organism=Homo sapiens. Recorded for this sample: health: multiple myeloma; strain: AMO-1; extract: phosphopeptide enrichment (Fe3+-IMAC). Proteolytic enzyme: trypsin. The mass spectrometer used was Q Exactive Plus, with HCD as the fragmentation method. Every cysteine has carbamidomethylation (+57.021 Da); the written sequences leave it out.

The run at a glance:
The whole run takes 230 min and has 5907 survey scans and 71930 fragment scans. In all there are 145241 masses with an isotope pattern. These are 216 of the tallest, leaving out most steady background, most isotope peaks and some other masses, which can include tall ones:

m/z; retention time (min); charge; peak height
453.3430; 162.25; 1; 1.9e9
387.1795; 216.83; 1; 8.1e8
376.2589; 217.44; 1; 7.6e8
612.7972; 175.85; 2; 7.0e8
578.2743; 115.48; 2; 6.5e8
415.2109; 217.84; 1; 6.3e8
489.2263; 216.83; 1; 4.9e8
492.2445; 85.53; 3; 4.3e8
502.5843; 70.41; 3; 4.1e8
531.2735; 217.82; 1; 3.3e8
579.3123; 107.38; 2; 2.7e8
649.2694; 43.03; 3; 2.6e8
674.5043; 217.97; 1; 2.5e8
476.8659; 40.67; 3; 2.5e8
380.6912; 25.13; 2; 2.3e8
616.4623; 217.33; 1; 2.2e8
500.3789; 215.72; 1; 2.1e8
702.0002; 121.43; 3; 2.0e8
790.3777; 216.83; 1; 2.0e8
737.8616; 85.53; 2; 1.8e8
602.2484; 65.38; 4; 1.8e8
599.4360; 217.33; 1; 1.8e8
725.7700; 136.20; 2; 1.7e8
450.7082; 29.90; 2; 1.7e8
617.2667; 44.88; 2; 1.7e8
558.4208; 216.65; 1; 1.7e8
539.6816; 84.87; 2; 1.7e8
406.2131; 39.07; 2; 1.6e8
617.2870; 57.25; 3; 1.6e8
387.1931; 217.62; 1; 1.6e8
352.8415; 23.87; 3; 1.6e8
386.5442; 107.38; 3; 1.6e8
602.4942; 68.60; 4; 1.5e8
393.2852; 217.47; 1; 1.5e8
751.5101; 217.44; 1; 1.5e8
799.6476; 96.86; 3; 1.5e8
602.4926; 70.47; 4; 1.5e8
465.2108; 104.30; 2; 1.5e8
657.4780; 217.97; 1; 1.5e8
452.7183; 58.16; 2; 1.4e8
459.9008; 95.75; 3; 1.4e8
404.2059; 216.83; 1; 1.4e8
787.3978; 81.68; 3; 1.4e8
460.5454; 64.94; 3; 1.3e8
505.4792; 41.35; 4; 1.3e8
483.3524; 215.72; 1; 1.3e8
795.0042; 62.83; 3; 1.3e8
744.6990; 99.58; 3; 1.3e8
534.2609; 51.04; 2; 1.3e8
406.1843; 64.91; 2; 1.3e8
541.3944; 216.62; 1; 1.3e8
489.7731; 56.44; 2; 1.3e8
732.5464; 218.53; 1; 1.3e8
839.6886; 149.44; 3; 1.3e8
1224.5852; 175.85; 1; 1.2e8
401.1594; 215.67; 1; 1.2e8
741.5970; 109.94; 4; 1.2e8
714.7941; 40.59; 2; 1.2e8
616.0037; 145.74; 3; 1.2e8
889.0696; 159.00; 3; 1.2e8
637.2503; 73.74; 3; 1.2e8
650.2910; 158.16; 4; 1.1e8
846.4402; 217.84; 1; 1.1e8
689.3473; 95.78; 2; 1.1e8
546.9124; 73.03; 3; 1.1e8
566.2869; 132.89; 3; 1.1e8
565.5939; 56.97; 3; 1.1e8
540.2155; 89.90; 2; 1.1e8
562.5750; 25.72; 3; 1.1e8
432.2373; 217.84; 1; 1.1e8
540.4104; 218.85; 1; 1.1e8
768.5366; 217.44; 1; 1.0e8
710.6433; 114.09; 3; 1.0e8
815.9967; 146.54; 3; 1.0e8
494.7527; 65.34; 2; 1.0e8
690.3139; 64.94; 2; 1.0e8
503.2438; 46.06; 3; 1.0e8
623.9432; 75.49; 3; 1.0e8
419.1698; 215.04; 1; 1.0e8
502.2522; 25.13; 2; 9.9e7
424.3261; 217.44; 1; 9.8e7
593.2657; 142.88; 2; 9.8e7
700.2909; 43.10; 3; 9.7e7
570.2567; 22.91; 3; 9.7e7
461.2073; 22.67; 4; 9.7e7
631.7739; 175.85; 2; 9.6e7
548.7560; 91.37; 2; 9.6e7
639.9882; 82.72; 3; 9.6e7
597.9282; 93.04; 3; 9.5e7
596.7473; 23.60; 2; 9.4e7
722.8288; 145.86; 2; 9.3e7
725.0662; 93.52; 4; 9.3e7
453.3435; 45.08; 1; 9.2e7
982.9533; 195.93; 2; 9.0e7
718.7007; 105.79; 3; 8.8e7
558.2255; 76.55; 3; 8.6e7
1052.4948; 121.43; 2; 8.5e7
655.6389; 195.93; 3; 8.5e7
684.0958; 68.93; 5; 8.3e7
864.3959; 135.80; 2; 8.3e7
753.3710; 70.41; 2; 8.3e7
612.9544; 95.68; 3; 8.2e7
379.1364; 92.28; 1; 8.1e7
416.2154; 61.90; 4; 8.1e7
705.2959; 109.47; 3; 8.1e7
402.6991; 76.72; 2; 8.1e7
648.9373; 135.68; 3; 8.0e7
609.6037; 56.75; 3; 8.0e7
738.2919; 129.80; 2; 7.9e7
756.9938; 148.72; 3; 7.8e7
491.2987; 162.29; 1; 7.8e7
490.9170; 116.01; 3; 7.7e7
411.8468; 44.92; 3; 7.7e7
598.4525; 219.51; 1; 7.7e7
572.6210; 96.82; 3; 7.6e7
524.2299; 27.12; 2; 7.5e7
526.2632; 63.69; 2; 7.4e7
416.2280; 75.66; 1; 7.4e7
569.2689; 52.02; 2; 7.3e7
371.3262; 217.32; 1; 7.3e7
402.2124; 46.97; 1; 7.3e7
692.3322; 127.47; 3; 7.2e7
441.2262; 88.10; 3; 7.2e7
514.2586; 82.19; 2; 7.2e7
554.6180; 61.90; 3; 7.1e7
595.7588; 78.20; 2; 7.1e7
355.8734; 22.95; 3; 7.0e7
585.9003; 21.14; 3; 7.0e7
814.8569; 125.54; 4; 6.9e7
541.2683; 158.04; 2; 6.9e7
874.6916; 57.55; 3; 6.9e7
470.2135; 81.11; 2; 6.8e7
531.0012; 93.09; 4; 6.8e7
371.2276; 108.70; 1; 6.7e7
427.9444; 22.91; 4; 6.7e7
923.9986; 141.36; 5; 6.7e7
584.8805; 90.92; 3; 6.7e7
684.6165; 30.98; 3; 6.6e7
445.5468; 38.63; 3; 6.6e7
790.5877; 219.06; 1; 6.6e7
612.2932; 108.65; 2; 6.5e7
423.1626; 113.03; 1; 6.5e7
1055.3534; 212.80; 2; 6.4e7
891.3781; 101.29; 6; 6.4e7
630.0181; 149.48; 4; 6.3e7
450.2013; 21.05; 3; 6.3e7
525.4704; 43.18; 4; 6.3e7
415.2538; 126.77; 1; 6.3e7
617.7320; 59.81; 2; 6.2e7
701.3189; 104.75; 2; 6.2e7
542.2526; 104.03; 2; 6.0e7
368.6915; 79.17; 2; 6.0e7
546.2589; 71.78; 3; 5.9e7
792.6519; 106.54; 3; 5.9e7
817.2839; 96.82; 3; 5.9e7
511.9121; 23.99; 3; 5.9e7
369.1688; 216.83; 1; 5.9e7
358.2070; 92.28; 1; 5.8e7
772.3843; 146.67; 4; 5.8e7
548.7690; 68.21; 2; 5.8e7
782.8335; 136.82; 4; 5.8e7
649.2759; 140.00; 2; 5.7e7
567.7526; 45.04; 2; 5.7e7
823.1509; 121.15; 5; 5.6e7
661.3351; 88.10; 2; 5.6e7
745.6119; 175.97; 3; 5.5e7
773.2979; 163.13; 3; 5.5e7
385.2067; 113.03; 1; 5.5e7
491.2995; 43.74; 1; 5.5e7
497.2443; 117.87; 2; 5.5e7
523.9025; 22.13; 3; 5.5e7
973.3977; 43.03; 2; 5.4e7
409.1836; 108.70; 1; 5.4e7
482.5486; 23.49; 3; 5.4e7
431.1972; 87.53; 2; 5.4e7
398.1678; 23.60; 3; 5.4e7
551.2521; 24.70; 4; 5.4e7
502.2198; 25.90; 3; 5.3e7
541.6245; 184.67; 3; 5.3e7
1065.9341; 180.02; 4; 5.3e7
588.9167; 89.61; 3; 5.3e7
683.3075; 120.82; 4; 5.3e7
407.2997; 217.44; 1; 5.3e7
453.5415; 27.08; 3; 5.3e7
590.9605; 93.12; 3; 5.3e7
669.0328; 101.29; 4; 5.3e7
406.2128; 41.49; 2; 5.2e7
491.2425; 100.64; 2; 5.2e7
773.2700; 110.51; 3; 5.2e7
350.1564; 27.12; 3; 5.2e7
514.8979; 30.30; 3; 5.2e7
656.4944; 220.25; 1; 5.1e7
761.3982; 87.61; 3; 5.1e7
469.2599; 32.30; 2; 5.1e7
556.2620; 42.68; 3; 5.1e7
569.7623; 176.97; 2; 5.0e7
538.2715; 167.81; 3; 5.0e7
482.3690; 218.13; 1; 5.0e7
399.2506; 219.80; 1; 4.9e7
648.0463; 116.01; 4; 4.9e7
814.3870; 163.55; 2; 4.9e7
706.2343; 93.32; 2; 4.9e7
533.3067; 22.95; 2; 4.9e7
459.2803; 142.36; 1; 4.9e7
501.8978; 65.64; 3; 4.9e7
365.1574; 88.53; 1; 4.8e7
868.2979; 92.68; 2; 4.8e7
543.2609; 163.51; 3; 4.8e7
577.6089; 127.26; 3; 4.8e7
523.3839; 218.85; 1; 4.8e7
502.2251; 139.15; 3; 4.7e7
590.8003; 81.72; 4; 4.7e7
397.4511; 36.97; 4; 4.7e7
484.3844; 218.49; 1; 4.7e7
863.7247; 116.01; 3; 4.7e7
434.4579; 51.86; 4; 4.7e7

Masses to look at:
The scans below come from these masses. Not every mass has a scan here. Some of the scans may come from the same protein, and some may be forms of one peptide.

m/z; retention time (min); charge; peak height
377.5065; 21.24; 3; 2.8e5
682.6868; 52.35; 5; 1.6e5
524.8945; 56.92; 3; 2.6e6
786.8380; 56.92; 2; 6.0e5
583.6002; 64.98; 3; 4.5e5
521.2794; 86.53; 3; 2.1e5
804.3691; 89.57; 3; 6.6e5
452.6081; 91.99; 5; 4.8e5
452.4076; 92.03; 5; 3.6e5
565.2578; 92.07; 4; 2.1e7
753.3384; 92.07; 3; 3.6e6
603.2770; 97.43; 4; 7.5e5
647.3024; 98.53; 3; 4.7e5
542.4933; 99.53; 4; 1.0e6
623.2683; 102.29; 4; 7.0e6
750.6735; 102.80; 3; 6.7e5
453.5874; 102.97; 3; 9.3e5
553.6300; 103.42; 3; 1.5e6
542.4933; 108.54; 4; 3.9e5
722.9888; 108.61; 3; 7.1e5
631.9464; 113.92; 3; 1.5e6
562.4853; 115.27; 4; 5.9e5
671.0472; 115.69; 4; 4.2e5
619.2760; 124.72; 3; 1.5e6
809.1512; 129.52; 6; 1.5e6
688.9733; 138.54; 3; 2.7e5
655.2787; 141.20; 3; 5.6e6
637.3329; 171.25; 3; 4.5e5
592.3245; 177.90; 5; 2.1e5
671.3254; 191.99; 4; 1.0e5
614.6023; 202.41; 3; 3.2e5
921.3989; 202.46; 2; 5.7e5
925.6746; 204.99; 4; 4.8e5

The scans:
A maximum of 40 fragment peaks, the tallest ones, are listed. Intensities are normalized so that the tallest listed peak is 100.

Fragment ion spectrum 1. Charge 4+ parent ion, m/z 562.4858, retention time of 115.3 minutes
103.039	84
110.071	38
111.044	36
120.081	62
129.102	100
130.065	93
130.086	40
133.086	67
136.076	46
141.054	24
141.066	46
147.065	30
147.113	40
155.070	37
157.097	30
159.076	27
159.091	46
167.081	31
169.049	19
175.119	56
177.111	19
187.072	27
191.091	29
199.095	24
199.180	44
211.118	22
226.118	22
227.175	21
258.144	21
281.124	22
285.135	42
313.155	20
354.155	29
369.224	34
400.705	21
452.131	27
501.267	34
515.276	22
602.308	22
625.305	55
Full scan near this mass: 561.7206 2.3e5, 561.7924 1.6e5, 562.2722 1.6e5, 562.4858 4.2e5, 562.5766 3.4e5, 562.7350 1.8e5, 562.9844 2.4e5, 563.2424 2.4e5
Peak identities:
147.113  y1
501.267  y4
602.308  y5
285.135  b2
452.131  b3
129.102  y1-H2O
130.086  y1-NH3
258.144  y2-H2O
354.155  b3-H3PO4
110.071  H immonium
120.081  F immonium
159.091  W immonium
Proposed peptide: FHS[+79.9663]PSTTWS[+79.9663]PNKDTPQEK [50%]; else FHS[+79.9663]PSTT[+79.9663]WSPNKDTPQEK [10%]; else FHS[+79.9663]PS[+79.9663]TTWSPNKDTPQEK [10%]; else FHS[+79.9663]PST[+79.9663]TWSPNKDTPQEK [5%]; else anything else [25%]

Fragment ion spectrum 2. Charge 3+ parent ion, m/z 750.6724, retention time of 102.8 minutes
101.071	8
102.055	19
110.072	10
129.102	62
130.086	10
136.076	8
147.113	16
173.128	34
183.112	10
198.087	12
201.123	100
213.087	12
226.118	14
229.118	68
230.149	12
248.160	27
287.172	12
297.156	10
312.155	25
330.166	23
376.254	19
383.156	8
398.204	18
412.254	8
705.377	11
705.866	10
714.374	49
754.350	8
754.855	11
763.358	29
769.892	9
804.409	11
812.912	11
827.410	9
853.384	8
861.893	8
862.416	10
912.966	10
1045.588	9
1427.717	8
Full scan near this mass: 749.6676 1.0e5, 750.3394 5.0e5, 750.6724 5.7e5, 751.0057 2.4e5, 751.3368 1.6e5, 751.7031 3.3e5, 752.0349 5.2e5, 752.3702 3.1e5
Peak identities:
147.113  y1
248.160  y2
376.254  y3
1045.588  y9
763.358  y13++
229.118  b2
330.166  b3
129.102  y1-H2O
130.086  y1-NH3
230.149  y2-H2O
714.374  y13-H3PO4++
754.350  y13-H2O++
861.893  y15-H3PO4++
312.155  b3-H2O
201.123  a2
226.118  int(QP)
101.071  Q immonium
102.055  E immonium
754.855  y13-H2O++ M+1
Proposed peptide: VETVS[+79.9663]QPSES[+79.9663]PKDTIDKTK isolated at M+1 [70%]; else VETVS[+79.9663]QPS[+79.9663]ESPKDTIDKTK isolated at M+1 [15%]; else anything else [15%]

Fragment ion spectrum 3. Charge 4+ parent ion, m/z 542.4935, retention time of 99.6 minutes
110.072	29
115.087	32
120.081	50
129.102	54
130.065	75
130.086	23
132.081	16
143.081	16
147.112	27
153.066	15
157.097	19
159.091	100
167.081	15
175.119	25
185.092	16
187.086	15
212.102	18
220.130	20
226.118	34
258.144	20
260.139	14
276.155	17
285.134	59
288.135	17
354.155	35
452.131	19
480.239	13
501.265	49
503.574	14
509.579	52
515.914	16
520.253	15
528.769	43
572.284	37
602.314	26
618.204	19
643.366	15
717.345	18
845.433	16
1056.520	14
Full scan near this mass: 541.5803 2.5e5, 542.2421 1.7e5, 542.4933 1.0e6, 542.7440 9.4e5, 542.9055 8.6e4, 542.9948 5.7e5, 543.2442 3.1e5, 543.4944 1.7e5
Peak identities:
147.112  y1
276.155  y2
501.265  y4
602.314  y5
717.345  y6
845.433  y7
480.239  y8++
1056.520  y9
528.769  y9++
572.284  y10++
285.134  b2
452.131  b3
129.102  y1-H2O
130.086  y1-NH3
258.144  y2-H2O
520.253  y9-NH3++
354.155  b3-H3PO4
618.204  b5-H2O
157.097  int(PS-CO)
167.081  int(PS-H2O)
185.092  int(PS)
212.102  int(PN)
226.118  int(PQ)
260.139  int(TW-CO)
288.135  int(TW)
110.072  H immonium
120.081  F immonium
159.091  W immonium
Proposed peptide: FHS[+79.9663]PSTTWSPNKDTPQEK [98%]

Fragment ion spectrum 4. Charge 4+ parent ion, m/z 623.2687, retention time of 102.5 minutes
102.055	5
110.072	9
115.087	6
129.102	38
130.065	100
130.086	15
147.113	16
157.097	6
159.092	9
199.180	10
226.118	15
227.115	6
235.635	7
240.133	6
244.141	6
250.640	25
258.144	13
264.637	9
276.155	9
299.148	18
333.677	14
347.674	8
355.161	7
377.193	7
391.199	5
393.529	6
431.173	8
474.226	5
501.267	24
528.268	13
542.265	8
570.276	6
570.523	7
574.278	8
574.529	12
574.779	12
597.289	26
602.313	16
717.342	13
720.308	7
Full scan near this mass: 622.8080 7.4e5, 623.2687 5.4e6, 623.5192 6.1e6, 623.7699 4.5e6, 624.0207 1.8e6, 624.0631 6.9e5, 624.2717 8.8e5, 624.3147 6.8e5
Compared with scan 3, this peptide measures about 323.10 Da heavier. Shared peaks include scan 3's y1, y2, y4, y5 and y6.
Peak identities:
147.113  y1
276.155  y2
501.267  y4
602.313  y5
717.342  y6
244.141  b2
528.268  b4
264.637  b4++
129.102  y1-H2O
130.086  y1-NH3
258.144  y2-H2O
227.115  b2-NH3
597.289  b5-H3PO4
299.148  b5-H3PO4++
347.674  b6-H3PO4++
431.173  b7-H2O++
226.118  int(PQ)
355.161  int(PQE)
102.055  E immonium
110.072  H immonium
159.092  W immonium
Proposed peptide: SRFHS[+79.9663]PSTTWS[+79.9663]PNKDTPQEK [50%]; else SRFHS[+79.9663]PS[+79.9663]TTWSPNKDTPQEK [25%]; else SRFHS[+79.9663]PSTT[+79.9663]WSPNKDTPQEK [5%]; else SRFHS[+79.9663]PST[+79.9663]TWSPNKDTPQEK [5%]

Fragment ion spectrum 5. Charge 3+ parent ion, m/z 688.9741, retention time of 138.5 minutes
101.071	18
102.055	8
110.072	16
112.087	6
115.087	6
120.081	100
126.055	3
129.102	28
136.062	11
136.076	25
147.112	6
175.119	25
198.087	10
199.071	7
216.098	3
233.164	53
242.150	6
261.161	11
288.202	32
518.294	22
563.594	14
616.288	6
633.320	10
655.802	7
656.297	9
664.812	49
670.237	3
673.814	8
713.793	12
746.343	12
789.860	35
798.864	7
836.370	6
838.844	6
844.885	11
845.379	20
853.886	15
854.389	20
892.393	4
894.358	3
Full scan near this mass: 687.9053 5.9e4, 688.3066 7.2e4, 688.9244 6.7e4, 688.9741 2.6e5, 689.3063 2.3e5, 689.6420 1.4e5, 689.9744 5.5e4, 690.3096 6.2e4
Peak identities:
175.119  y1
288.202  y2
518.294  y4
633.320  y5
892.393  y8
713.793  y13++
838.844  y15++
261.161  b2
616.288  y5-NH3
664.812  y13-H3PO4++
746.343  y14-H3PO4++
789.860  y15-H3PO4++
853.886  y16-H3PO4++
894.358  y16-NH3++
233.164  a2
198.087  int(QS-H2O)
216.098  int(QS)
242.150  int(LQ)
101.071  Q immonium
102.055  E immonium
112.087  R-NH3 immonium
120.081  F immonium
136.076  Y immonium
854.389  y16-H3PO4++ M+1
Proposed peptide: FLQSYPGRGS[+79.9663]GSDDTELR [80%]; else FLQSYPGRGSGS[+79.9663]DDTELR [15%]

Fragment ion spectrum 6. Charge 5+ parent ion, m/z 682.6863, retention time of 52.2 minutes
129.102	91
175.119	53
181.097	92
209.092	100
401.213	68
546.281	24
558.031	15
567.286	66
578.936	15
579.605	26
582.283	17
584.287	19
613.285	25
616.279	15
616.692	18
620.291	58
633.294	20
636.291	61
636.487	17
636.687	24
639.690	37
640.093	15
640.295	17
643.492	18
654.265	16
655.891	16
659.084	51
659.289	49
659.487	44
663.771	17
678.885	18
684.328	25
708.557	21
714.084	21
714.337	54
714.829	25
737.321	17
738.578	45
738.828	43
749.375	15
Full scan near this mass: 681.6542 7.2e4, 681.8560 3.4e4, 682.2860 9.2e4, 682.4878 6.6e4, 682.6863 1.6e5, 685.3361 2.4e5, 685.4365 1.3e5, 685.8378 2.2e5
Peak identities: none made
Proposed peptide: not identified

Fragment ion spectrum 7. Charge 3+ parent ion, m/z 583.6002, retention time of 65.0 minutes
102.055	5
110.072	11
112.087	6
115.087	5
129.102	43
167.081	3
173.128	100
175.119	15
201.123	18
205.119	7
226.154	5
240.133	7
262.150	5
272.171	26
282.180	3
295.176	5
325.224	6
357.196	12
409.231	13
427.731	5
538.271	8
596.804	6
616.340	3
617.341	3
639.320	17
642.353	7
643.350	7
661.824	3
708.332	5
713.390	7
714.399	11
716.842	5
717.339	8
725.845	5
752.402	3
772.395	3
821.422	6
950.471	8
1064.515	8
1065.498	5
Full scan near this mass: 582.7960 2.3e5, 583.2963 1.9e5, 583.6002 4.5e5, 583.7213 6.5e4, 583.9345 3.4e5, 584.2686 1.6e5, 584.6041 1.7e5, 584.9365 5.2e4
Peak identities:
175.119  y1
272.171  y2
409.231  y3
205.119  y3++
538.271  y4
639.320  y5
752.402  y6
201.123  b2
821.422  y7-H3PO4
950.471  y8-H3PO4
1064.515  y9-H3PO4
596.804  y10-H3PO4++
725.845  y12-H3PO4++
173.128  a2
102.055  E immonium
110.072  H immonium
112.087  R-NH3 immonium
Proposed peptide: SLEEKNES[+79.9663]LTEHPR [99%]

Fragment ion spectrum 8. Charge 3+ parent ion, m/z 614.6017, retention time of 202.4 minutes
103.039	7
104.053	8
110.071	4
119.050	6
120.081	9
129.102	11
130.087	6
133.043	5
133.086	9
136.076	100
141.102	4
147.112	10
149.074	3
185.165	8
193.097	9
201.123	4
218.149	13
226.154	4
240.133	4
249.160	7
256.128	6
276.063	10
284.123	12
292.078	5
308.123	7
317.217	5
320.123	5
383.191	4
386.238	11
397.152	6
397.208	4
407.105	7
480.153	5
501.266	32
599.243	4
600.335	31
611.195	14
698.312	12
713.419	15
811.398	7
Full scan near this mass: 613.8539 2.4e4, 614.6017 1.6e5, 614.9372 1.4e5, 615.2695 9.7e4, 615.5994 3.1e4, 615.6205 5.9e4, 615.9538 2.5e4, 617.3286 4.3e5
Peak identities:
147.112  y1
218.149  y2
317.217  y3
599.243  y5
698.312  y6
811.398  y7
292.078  b2
407.105  b3
611.195  b5
129.102  y1-H2O
130.087  y1-NH3
201.123  y2-NH3
386.238  y4-H3PO4
501.266  y5-H3PO4
600.335  y6-H3PO4
713.419  y7-H3PO4
276.063  int(CD)
308.123  int(SGY)
320.123  int(DFG)
480.153  int(CDFG)
104.053  M immonium
120.081  F immonium
133.043  C(cam) immonium
136.076  Y immonium
Proposed peptide: MCDFGISGYLVDS[+79.9663]VAK [99%]

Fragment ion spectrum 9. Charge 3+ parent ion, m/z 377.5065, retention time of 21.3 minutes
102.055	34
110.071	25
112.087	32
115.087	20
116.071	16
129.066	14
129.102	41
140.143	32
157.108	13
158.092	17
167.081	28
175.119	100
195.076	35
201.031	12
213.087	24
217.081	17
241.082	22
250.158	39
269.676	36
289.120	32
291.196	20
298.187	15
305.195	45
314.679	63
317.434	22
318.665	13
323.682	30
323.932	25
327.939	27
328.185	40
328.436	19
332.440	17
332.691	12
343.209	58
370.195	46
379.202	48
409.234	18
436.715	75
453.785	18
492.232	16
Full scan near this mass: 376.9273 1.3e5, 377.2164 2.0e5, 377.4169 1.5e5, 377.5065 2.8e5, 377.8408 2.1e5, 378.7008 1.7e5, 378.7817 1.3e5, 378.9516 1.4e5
Peak identities:
175.119  y1
343.209  y3
250.158  y4++
314.679  y5++
379.202  y6++
436.715  y7++
157.108  y1-H2O
158.092  y1-NH3
370.195  y6-H2O++
492.232  y8-H2O++
241.082  b2-H2O
102.055  a1
112.087  R-NH3 immonium
Proposed peptide: EEDEERPAR [99%]

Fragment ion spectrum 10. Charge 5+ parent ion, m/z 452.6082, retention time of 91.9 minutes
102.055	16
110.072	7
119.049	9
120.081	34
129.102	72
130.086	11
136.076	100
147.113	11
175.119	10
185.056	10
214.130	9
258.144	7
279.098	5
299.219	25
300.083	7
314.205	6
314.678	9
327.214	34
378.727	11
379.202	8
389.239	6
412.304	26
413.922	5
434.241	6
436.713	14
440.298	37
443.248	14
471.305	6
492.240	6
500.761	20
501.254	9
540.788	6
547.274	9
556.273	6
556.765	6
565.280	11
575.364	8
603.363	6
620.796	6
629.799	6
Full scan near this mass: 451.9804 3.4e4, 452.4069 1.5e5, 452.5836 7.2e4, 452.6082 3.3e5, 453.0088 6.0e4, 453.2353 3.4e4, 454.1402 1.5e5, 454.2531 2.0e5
Peak identities:
147.113  y1
471.305  y4
314.205  y5++
378.727  y6++
443.248  y7++
500.761  y8++
565.280  y9++
629.799  y10++
214.130  b2
327.214  b3
440.298  b4
603.363  b5
129.102  y1-H2O
130.086  y1-NH3
434.241  y7-H2O++
556.273  y9-H2O++
556.765  y9-NH3++
620.796  y10-H2O++
299.219  a3
412.304  a4
575.364  a5
279.098  int(YD)
102.055  E immonium
136.076  Y immonium
Proposed peptide: RGLLYDS[+79.9663]DEEDEERPARK isolated at M+1 [90%]; else RGLLY[+79.9663]DSDEEDEERPARK isolated at M+1 [5%]

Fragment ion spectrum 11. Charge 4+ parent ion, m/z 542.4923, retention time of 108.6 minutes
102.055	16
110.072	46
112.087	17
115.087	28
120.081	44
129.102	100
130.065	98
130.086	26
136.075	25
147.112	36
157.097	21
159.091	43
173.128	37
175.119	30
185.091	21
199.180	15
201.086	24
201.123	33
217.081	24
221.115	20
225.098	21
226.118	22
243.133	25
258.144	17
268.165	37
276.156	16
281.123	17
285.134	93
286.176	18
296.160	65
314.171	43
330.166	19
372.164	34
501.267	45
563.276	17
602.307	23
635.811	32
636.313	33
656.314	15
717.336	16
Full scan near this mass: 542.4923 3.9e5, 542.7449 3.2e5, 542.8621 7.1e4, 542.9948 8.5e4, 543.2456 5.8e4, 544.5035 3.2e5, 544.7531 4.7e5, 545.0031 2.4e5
Same precursor as scan 3, but 9 min later. A modification may sit on another residue here, which would move the fragments between the two sites. Shared peaks include scan 3's b2, y1, y2, y4, y5 and y6.
Peak identities:
147.112  y1
276.156  y2
501.267  y4
602.307  y5
717.336  y6
285.134  b2
372.164  b3
129.102  y1-H2O
130.086  y1-NH3
258.144  y2-H2O
563.276  y10-H3PO4++
656.314  y11-H3PO4++
102.055  E immonium
110.072  H immonium
120.081  F immonium
159.091  W immonium
Proposed peptide: FHSPSTTWS[+79.9663]PNKDTPQEK [95%]

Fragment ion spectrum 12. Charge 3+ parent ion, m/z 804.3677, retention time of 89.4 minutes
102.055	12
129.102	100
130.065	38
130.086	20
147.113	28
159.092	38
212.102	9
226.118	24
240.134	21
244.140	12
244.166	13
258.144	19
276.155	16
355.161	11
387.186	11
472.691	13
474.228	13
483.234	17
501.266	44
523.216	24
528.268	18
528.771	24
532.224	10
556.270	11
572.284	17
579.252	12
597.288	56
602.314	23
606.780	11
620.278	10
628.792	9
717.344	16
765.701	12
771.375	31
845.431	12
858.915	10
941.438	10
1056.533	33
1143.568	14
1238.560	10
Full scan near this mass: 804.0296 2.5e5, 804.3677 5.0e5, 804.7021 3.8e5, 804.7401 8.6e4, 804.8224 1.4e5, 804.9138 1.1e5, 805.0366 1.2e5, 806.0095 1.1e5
Peak identities:
147.113  y1
276.155  y2
501.266  y4
602.314  y5
717.344  y6
845.431  y7
1056.533  y9
528.771  y9++
1143.568  y10
572.284  y10++
244.140  b2
528.268  b4
129.102  y1-H2O
130.086  y1-NH3
258.144  y2-H2O
387.186  y3-NH3
597.288  b5-H3PO4
532.224  b9-H2O++
628.792  b11-H3PO4++
771.375  prec-H3PO4+++
212.102  int(PN)
226.118  int(PQ)
355.161  int(PQE)
556.270  int(PNKDT)
102.055  E immonium
159.092  W immonium
Proposed peptide: SRFHS[+79.9663]PSTTWSPNKDTPQEK isolated at M+1 [90%]

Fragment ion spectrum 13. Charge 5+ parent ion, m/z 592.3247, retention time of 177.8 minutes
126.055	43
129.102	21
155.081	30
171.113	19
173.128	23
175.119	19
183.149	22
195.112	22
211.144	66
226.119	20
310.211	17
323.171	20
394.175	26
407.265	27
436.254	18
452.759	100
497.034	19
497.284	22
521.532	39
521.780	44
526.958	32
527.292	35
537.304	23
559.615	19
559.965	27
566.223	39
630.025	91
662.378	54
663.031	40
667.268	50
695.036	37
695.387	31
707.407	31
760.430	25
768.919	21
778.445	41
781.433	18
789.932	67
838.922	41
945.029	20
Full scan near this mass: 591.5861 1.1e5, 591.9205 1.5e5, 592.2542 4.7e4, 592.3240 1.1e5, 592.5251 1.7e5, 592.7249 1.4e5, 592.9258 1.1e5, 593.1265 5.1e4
Peak identities:
175.119  y1
497.284  y5
452.759  y9++
838.922  y16++
559.615  y16+++
695.036  y20+++
537.304  b6
707.407  b8
778.445  b9
789.932  y16-H3PO4++
760.430  b9-H2O
171.113  a2
226.119  int(PGA)
310.211  int(PLV)
323.171  int(PPGA)
407.265  int(PPLV)
436.254  int(PPGAL)
Proposed peptide: TPPGALLGAPPPLVPAPRPSS[+79.9663]PPRGPGPAR [70%]; else TPPGALLGAPPPLVPAPRPS[+79.9663]SPPRGPGPAR [20%]

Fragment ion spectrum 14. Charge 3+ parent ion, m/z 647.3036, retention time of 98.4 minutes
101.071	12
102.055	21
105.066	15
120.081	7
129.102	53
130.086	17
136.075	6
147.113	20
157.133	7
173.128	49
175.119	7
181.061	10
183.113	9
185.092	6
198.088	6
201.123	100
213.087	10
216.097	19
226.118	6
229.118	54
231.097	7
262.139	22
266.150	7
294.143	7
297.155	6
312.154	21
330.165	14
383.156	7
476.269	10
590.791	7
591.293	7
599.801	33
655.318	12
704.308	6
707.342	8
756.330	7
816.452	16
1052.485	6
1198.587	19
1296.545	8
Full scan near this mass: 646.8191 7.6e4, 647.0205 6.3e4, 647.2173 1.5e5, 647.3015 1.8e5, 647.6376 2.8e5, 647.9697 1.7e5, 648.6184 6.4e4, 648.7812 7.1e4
Peak identities:
147.113  y1
262.139  y2
476.269  y4
591.293  y5
816.452  y7
756.330  y13++
229.118  b2
330.165  b3
129.102  y1-H2O
130.086  y1-NH3
1198.587  y11-H3PO4
599.801  y11-H3PO4++
704.308  y12-NH3++
707.342  y13-H3PO4++
312.154  b3-H2O
201.123  a2
185.092  int(PS)
198.088  int(SQ-H2O)
213.087  int(ET-H2O)
216.097  int(SQ)
226.118  int(QP)
231.097  int(ET)
101.071  Q immonium
102.055  E immonium
Proposed peptide: VETVSQPSES[+79.9663]PKDTIDK [80%]; else VETVSQPS[+79.9663]ESPKDTIDK [20%]

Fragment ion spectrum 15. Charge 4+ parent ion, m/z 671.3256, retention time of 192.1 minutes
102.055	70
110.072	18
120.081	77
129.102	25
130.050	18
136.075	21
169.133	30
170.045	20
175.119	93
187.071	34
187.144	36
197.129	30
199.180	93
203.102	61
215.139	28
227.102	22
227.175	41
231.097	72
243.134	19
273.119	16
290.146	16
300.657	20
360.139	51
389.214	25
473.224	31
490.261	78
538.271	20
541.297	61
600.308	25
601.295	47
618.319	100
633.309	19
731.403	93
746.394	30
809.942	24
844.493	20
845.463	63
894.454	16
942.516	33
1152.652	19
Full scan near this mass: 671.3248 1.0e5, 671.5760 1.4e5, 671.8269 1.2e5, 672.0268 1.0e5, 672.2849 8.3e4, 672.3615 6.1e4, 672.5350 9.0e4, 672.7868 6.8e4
Peak identities:
175.119  y1
290.146  y2
389.214  y3
490.261  y4
618.319  y5
731.403  y6
844.493  y7
231.097  b2
360.139  b3
473.224  b4
273.119  y2-NH3
600.308  y5-H2O
601.295  y5-NH3
300.657  y5-H2O++
203.102  a2
187.071  int(EG)
199.180  int(LI-CO)
215.139  int(EL-CO)
227.175  int(LI)
243.134  int(EL)
102.055  E immonium
Proposed peptide: TEELIES[+79.9663]PKLESSEGEIIQTVDR [60%]; else TEELIESPKLESS[+79.9663]EGEIIQTVDR [15%]; else TEELIESPKLES[+79.9663]SEGEIIQTVDR [10%]

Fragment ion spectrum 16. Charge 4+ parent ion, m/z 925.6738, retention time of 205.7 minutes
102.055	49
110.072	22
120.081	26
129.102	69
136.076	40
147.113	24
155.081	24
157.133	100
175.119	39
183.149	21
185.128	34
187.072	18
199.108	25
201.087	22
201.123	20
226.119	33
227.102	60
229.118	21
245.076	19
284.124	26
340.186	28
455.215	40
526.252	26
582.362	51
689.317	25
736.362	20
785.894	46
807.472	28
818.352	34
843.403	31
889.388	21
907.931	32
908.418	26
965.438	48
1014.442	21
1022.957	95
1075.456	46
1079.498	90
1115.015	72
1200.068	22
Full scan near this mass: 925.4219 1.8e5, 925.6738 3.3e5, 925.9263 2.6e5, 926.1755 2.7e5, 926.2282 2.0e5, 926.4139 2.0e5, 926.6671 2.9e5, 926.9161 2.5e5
Peak identities:
175.119  y1
1014.442  y17++
185.128  b2
736.362  y13-H3PO4++
785.894  y14-H3PO4++
843.403  y15-H3PO4++
907.931  y16-H3PO4++
965.438  y17-H3PO4++
1022.957  y18-H3PO4++
1079.498  y19-H3PO4++
1115.015  y20-H3PO4++
1200.068  y22-H3PO4++
157.133  a2
187.072  int(DA)
199.108  int(PE-CO)
201.087  int(EA)
201.123  int(LD-CO)
227.102  int(PE)
229.118  int(LD)
245.076  int(DE)
340.186  int(IPE)
455.215  int(PELD)
526.252  int(PELDA)
689.317  int(PELDAY)
102.055  E immonium
136.076  Y immonium
Proposed peptide: AIPELDAYEAEGLALDDEDVEELT[+79.9663]ASQREAAER isolated at M+1 [45%]; else AIPELDAYEAEGLALDDEDVEELTAS[+79.9663]QREAAER isolated at M+1 [45%]

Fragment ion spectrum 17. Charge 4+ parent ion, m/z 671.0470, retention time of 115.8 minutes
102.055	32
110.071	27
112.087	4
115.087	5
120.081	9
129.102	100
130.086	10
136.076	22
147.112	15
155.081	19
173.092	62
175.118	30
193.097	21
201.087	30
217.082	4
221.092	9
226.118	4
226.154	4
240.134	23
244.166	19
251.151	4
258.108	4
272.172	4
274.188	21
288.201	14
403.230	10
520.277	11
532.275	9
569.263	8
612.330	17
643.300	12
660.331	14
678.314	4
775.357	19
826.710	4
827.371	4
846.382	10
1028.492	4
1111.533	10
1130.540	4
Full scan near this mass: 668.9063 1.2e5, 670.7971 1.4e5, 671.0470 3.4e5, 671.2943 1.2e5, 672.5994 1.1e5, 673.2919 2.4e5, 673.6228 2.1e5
Peak identities:
175.118  y1
274.188  y2
403.230  y3
532.275  y4
660.331  y5
775.357  y6
201.087  b2
258.108  b3
678.314  b6
643.300  y5-NH3
1028.492  y9-H3PO4
827.371  y14-NH3++
173.092  a2
193.097  int(GY-CO)
217.082  int(TD)
221.092  int(GY)
102.055  E immonium
112.087  R-NH3 immonium
136.076  Y immonium
Proposed peptide: AEGYEKTDDVSEKTS[+79.9663]LADQEEVR isolated at M+2 [65%]; else AEGYEKTDDVS[+79.9663]EKTSLADQEEVR isolated at M+2 [15%]; else AEGYEKTDDVSEKT[+79.9663]SLADQEEVR isolated at M+2 [10%]; else AEGYEKT[+79.9663]DDVSEKTSLADQEEVR isolated at M+2 [5%]

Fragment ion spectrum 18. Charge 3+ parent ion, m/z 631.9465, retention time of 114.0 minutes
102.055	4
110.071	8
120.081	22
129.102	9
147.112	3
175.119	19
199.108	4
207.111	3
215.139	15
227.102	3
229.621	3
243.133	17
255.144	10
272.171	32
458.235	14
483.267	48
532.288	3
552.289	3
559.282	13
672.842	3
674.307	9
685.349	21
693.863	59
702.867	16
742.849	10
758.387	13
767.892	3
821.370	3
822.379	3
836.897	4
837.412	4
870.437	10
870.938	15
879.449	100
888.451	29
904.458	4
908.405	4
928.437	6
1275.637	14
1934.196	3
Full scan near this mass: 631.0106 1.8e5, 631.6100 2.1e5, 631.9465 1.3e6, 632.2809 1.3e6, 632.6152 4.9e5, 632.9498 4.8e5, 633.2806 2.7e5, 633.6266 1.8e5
Peak identities:
175.119  y1
458.235  y4
229.621  y4++
559.282  y5
674.307  y6
821.370  y7
908.405  y8
483.267  b4-H3PO4
102.055  E immonium
120.081  F immonium
822.379  y7 M+1
Proposed peptide: RKS[+79.9663]EQEFSFDTPADR isolated at M+1 [65%]; else RKSEQEFS[+79.9663]FDTPADR isolated at M+1 [30%]

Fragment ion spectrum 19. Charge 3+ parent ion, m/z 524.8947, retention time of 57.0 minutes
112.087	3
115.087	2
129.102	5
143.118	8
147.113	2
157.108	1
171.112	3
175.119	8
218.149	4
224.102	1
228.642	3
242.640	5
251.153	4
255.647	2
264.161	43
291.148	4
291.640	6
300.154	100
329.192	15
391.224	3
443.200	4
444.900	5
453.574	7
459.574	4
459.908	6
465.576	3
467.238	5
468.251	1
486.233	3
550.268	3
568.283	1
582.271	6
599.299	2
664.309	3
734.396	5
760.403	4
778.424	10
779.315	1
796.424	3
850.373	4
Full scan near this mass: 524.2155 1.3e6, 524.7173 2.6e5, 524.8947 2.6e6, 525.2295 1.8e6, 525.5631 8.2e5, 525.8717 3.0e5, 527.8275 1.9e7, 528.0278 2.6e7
Peak identities:
175.119  y1
329.192  y3
157.108  b2++
242.640  b4++
599.299  b5
300.154  b5++
582.271  b5-NH3
291.148  b5-H2O++
291.640  b5-NH3++
443.200  int(RGND)
112.087  R-NH3 immonium
Proposed peptide: RRGNDPLTS[+79.9663]S[+79.9663]PGR [55%]; else RRGNDPLT[+79.9663]SS[+79.9663]PGR [25%]; else RRGNDPLT[+79.9663]S[+79.9663]SPGR [5%]

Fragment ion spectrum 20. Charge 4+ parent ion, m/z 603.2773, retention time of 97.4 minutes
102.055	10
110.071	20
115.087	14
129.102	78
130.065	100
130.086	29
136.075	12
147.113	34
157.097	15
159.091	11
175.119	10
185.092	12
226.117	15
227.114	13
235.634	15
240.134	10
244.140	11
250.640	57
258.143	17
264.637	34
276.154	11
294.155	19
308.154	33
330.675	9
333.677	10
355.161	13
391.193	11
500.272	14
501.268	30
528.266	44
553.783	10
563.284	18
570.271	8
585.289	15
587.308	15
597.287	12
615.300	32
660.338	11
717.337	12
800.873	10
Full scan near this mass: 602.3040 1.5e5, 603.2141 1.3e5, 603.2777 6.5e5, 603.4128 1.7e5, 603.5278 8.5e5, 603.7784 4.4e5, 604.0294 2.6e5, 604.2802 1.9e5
Against scan 3, this peptide measures about 243.14 Da heavier. Recurring here: that scan's y1, y2, y4 and y6. Moved by the same mass: scan 3's b2 to 528.266 (b4 here).
Peak identities:
147.113  y1
276.154  y2
501.268  y4
717.337  y6
244.140  b2
528.266  b4
264.637  b4++
615.300  b5
308.154  b5++
129.102  y1-H2O
130.086  y1-NH3
258.143  y2-H2O
585.289  y5-NH3
563.284  y10-H3PO4++
227.114  b2-NH3
597.287  b5-H2O
391.193  b7-H2O++
500.272  a4
587.308  a5
157.097  int(SP-CO)
185.092  int(SP)
226.117  int(PQ)
355.161  int(PQE)
102.055  E immonium
110.071  H immonium
159.091  W immonium
Proposed peptide: SRFHSPSTTWS[+79.9663]PNKDTPQEK [75%]; else SRFHSPS[+79.9663]TTWSPNKDTPQEK [5%]; else anything else [20%]

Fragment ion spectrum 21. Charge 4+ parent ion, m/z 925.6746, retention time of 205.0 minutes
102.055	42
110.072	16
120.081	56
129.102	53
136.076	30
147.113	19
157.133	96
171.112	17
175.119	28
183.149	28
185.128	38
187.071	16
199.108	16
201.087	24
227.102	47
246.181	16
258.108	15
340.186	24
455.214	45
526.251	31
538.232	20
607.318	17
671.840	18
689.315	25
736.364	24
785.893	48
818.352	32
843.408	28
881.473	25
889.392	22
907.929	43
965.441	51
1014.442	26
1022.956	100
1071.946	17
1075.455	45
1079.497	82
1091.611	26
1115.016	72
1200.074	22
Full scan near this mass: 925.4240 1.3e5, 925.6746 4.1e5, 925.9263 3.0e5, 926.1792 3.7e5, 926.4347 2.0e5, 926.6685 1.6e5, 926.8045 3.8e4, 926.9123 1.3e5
Peak identities:
175.119  y1
1014.442  y17++
1071.946  y18++
185.128  b2
607.318  y11-H3PO4++
671.840  y12-H3PO4++
736.364  y13-H3PO4++
785.893  y14-H3PO4++
843.408  y15-H3PO4++
907.929  y16-H3PO4++
965.441  y17-H3PO4++
1022.956  y18-H3PO4++
1079.497  y19-H3PO4++
1115.016  y20-H3PO4++
1200.074  y22-H3PO4++
157.133  a2
171.112  int(GL)
187.071  int(DA)
199.108  int(PE-CO)
201.087  int(EA)
227.102  int(PE)
258.108  int(AEG)
340.186  int(IPE)
455.214  int(PELD)
526.251  int(PELDA)
689.315  int(PELDAY)
102.055  E immonium
136.076  Y immonium
Proposed peptide: AIPELDAYEAEGLALDDEDVEELT[+79.9663]ASQREAAER isolated at M+1 [50%]; else AIPELDAYEAEGLALDDEDVEELTAS[+79.9663]QREAAER isolated at M+1 [40%]

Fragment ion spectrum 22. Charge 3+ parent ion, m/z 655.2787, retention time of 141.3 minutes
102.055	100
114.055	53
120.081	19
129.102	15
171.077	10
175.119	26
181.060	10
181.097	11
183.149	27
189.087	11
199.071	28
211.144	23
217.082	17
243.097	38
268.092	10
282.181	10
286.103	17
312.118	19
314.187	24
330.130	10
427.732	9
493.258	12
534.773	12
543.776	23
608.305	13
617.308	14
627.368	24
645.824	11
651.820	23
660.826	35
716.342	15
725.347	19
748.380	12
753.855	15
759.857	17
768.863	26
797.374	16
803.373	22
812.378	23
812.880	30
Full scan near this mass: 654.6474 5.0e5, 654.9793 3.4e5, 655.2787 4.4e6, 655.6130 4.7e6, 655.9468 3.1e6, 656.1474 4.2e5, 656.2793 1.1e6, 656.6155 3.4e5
Peak identities:
175.119  y1
627.368  y5
314.187  y5++
114.055  b1
243.097  b2
330.130  b3
427.732  y8-H3PO4++
493.258  y9-H3PO4++
543.776  y10-H3PO4++
617.308  y11-H3PO4++
660.826  y12-H3PO4++
725.347  y13-H3PO4++
768.863  y14-H3PO4++
812.378  y15-H3PO4++
312.118  b3-H2O
189.087  int(ES-CO)
199.071  int(ES-H2O)
217.082  int(ES)
102.055  E immonium
120.081  F immonium
812.880  y15-H3PO4++ M+1
Proposed peptide: [+42.0106]-AESSESFTMASS[+79.9663]PAQRR [80%]; else [+42.0106]-AESSESFTMAS[+79.9663]SPAQRR [20%]

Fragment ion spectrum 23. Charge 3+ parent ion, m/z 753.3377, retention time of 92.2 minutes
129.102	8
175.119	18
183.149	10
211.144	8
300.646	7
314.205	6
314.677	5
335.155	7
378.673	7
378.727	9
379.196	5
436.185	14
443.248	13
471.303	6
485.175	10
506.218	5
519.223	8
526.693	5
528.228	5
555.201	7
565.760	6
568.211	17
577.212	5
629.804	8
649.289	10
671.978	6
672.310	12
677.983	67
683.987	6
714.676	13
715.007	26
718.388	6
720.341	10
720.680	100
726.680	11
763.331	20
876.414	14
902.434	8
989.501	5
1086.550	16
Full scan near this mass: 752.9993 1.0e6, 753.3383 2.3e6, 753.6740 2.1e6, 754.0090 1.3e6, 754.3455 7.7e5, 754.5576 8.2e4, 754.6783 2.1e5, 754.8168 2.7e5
Peak identities:
471.303  y4
314.205  y5++
378.727  y6++
443.248  y7++
629.804  y10++
718.388  b6
129.102  y1-H2O
902.434  b8-H3PO4
720.680  prec-H3PO4+++
Proposed peptide: RGLLYDS[+79.9663]DEEDEERPARK [90%]

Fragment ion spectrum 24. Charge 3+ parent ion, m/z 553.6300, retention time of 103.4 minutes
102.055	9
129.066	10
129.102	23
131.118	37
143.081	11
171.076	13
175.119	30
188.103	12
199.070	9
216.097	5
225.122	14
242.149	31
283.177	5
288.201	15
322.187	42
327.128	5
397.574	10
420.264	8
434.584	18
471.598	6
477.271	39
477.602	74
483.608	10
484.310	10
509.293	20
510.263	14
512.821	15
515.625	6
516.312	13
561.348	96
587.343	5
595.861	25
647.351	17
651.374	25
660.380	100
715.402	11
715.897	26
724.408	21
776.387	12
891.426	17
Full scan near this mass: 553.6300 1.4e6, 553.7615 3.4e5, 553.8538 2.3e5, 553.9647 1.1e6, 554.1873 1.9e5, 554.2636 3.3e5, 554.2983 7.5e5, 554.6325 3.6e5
Peak identities:
175.119  y1
420.264  y8++
484.310  y9++
512.821  y10++
561.348  y11++
242.149  b2
595.861  y12-H3PO4++
660.380  y13-H3PO4++
724.408  y14-H3PO4++
225.122  b2-NH3
129.066  int(AG)
143.081  int(AA)
283.177  int(PGK)
102.055  E immonium
Proposed peptide: IQES[+79.9663]PGKVAAGRLPR [99%]

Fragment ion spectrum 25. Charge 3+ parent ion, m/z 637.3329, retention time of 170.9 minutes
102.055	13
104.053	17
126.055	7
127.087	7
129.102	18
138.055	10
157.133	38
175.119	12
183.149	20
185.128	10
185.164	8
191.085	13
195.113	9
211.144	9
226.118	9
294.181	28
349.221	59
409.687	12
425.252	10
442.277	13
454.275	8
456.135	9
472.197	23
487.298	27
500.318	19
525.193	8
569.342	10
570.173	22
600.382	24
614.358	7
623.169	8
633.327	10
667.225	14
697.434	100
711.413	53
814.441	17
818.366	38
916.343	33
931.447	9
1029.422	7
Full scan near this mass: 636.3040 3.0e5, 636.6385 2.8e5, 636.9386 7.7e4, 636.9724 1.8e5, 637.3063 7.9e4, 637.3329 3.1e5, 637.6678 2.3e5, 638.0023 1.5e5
Peak identities:
487.298  y4
600.382  y5
697.434  y6
349.221  y6++
185.128  b2
129.102  y1-H2O
454.275  y8-H2O++
814.441  y15-H3PO4++
157.133  a2
294.181  int(PPV)
623.169  int(PS[+79.9663]QDD)
Proposed peptide: ALPPVPS[+79.9663]QDDIPLSRPK [90%]

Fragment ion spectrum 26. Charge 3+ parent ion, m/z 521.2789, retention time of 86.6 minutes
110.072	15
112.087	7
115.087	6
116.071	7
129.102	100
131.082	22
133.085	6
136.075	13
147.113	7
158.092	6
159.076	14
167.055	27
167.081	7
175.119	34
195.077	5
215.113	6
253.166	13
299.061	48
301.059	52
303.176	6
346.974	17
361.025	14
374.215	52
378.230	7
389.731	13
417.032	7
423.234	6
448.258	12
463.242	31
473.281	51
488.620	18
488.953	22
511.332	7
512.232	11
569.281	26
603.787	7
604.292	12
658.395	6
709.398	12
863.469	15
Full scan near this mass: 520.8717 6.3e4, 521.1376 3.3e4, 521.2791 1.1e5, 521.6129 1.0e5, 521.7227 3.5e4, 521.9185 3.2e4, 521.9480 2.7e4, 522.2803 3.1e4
Peak identities:
175.119  y1
303.176  y3
374.215  y4
473.281  y5
658.395  y7
378.230  y8++
511.332  b4
158.092  y1-NH3
215.113  y2-NH3
253.166  b2-NH3
709.398  b6-H3PO4
863.469  b8-H3PO4
488.620  prec-H3PO4+++
112.087  R-NH3 immonium
488.953  prec-H3PO4+++ M+1
Proposed peptide: IRIQES[+79.9663]PGKVAAGR [99%]

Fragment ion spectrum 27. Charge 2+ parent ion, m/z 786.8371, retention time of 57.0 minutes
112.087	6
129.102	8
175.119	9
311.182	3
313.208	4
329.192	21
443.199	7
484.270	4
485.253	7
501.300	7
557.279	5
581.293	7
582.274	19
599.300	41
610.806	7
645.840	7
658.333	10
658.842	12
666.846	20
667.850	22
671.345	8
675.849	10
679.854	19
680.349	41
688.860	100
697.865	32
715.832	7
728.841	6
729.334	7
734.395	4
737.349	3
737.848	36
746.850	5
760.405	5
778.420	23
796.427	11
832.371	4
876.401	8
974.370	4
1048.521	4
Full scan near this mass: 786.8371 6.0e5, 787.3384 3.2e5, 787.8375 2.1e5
Peak identities:
175.119  y1
329.192  y3
974.370  y8
313.208  b2
484.270  b4
599.300  b5
311.182  y3-H2O
485.253  y5-H3PO4
876.401  y8-H3PO4
581.293  b5-H2O
582.274  b5-NH3
737.848  prec-H3PO4++
443.199  int(RGND)
112.087  R-NH3 immonium
Proposed peptide: RRGNDPLT[+79.9663]SS[+79.9663]PGR [55%]; else RRGNDPLTS[+79.9663]S[+79.9663]PGR [35%]; else RRGNDPLT[+79.9663]S[+79.9663]SPGR [10%]

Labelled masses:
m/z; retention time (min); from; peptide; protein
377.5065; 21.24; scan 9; EEDEERPAR; MCM2
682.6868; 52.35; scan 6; no label; -
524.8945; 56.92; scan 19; RRGNDPLTS[+79.9663]S[+79.9663]PGR (site uncertain); MCM2
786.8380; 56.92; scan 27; RRGNDPLT[+79.9663]SS[+79.9663]PGR (site uncertain); MCM2
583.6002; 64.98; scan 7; SLEEKNES[+79.9663]LTEHPR; SCAF11
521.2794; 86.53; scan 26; IRIQES[+79.9663]PGKVAAGR; MCM2
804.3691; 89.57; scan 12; SRFHS[+79.9663]PSTTWSPNKDTPQEK isolated at M+1; SCAF11
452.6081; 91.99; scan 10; RGLLYDS[+79.9663]DEEDEERPARK isolated at M+1 (site uncertain); MCM2
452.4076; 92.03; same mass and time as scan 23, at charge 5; RGLLYDS[+79.9663]DEEDEERPARK; MCM2
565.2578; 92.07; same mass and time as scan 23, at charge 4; RGLLYDS[+79.9663]DEEDEERPARK; MCM2
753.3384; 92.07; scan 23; RGLLYDS[+79.9663]DEEDEERPARK; MCM2
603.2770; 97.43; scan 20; SRFHSPSTTWS[+79.9663]PNKDTPQEK (uncertain); SCAF11, if the peptide is right
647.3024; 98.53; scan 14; VETVSQPSES[+79.9663]PKDTIDK (site uncertain); SCAF11
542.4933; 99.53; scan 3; FHS[+79.9663]PSTTWSPNKDTPQEK; SCAF11
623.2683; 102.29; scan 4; SRFHS[+79.9663]PSTTWS[+79.9663]PNKDTPQEK (site uncertain); SCAF11
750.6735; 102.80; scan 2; VETVS[+79.9663]QPSES[+79.9663]PKDTIDKTK isolated at M+1 (site uncertain); SCAF11
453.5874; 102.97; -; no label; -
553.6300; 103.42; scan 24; IQES[+79.9663]PGKVAAGRLPR; MCM2
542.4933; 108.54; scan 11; FHSPSTTWS[+79.9663]PNKDTPQEK; SCAF11
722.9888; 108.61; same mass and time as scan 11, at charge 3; FHSPSTTWS[+79.9663]PNKDTPQEK; SCAF11
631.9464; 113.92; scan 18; RKS[+79.9663]EQEFSFDTPADR isolated at M+1 (site uncertain); SCAF11
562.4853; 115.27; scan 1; FHS[+79.9663]PSTTWS[+79.9663]PNKDTPQEK (uncertain); SCAF11, if the peptide is right
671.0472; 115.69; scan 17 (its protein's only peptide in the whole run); AEGYEKTDDVSEKTS[+79.9663]LADQEEVR isolated at M+2 (site uncertain); ATP8A1 (rests on one peptide)
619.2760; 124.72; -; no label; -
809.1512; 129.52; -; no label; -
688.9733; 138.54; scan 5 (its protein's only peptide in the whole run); FLQSYPGRGS[+79.9663]GSDDTELR (site uncertain); CUX1 (rests on one peptide)
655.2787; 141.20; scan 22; [+42.0106]-AESSESFTMASS[+79.9663]PAQRR (site uncertain); MCM2
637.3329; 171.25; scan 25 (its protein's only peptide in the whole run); ALPPVPS[+79.9663]QDDIPLSRPK; TMEM237 (rests on one peptide)
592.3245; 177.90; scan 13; TPPGALLGAPPPLVPAPRPSS[+79.9663]PPRGPGPAR (site uncertain); FBRS
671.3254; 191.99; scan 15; TEELIES[+79.9663]PKLESSEGEIIQTVDR (site uncertain); SCAF11
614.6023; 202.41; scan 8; MCDFGISGYLVDS[+79.9663]VAK; MAP2K6 (or a close relative)
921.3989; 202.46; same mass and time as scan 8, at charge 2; MCDFGISGYLVDS[+79.9663]VAK; MAP2K6 (or a close relative)
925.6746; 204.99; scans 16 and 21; AIPELDAYEAEGLALDDEDVEELT[+79.9663]ASQREAAER isolated at M+1 (site uncertain); MCM2

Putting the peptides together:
- Scans 2, 3, 4, 7, 11, 12, 14, 15 and 18: 7 peptides of Protein SCAF11 (SCAF11, Q99590). These scans cover residues 602-624, 680-693, 767-785, 792-811 and 1125-1139 of its 1463 residues. Scans 1 and 20 may belong here too.
- Scans 9, 10, 16, 19, 21, 22, 23, 24, 26 and 27: 7 peptides of DNA replication licensing factor MCM2 (MCM2, P49736). These scans cover residues 2-30, 83-115, 133-150 and 376-392 of its 904 residues.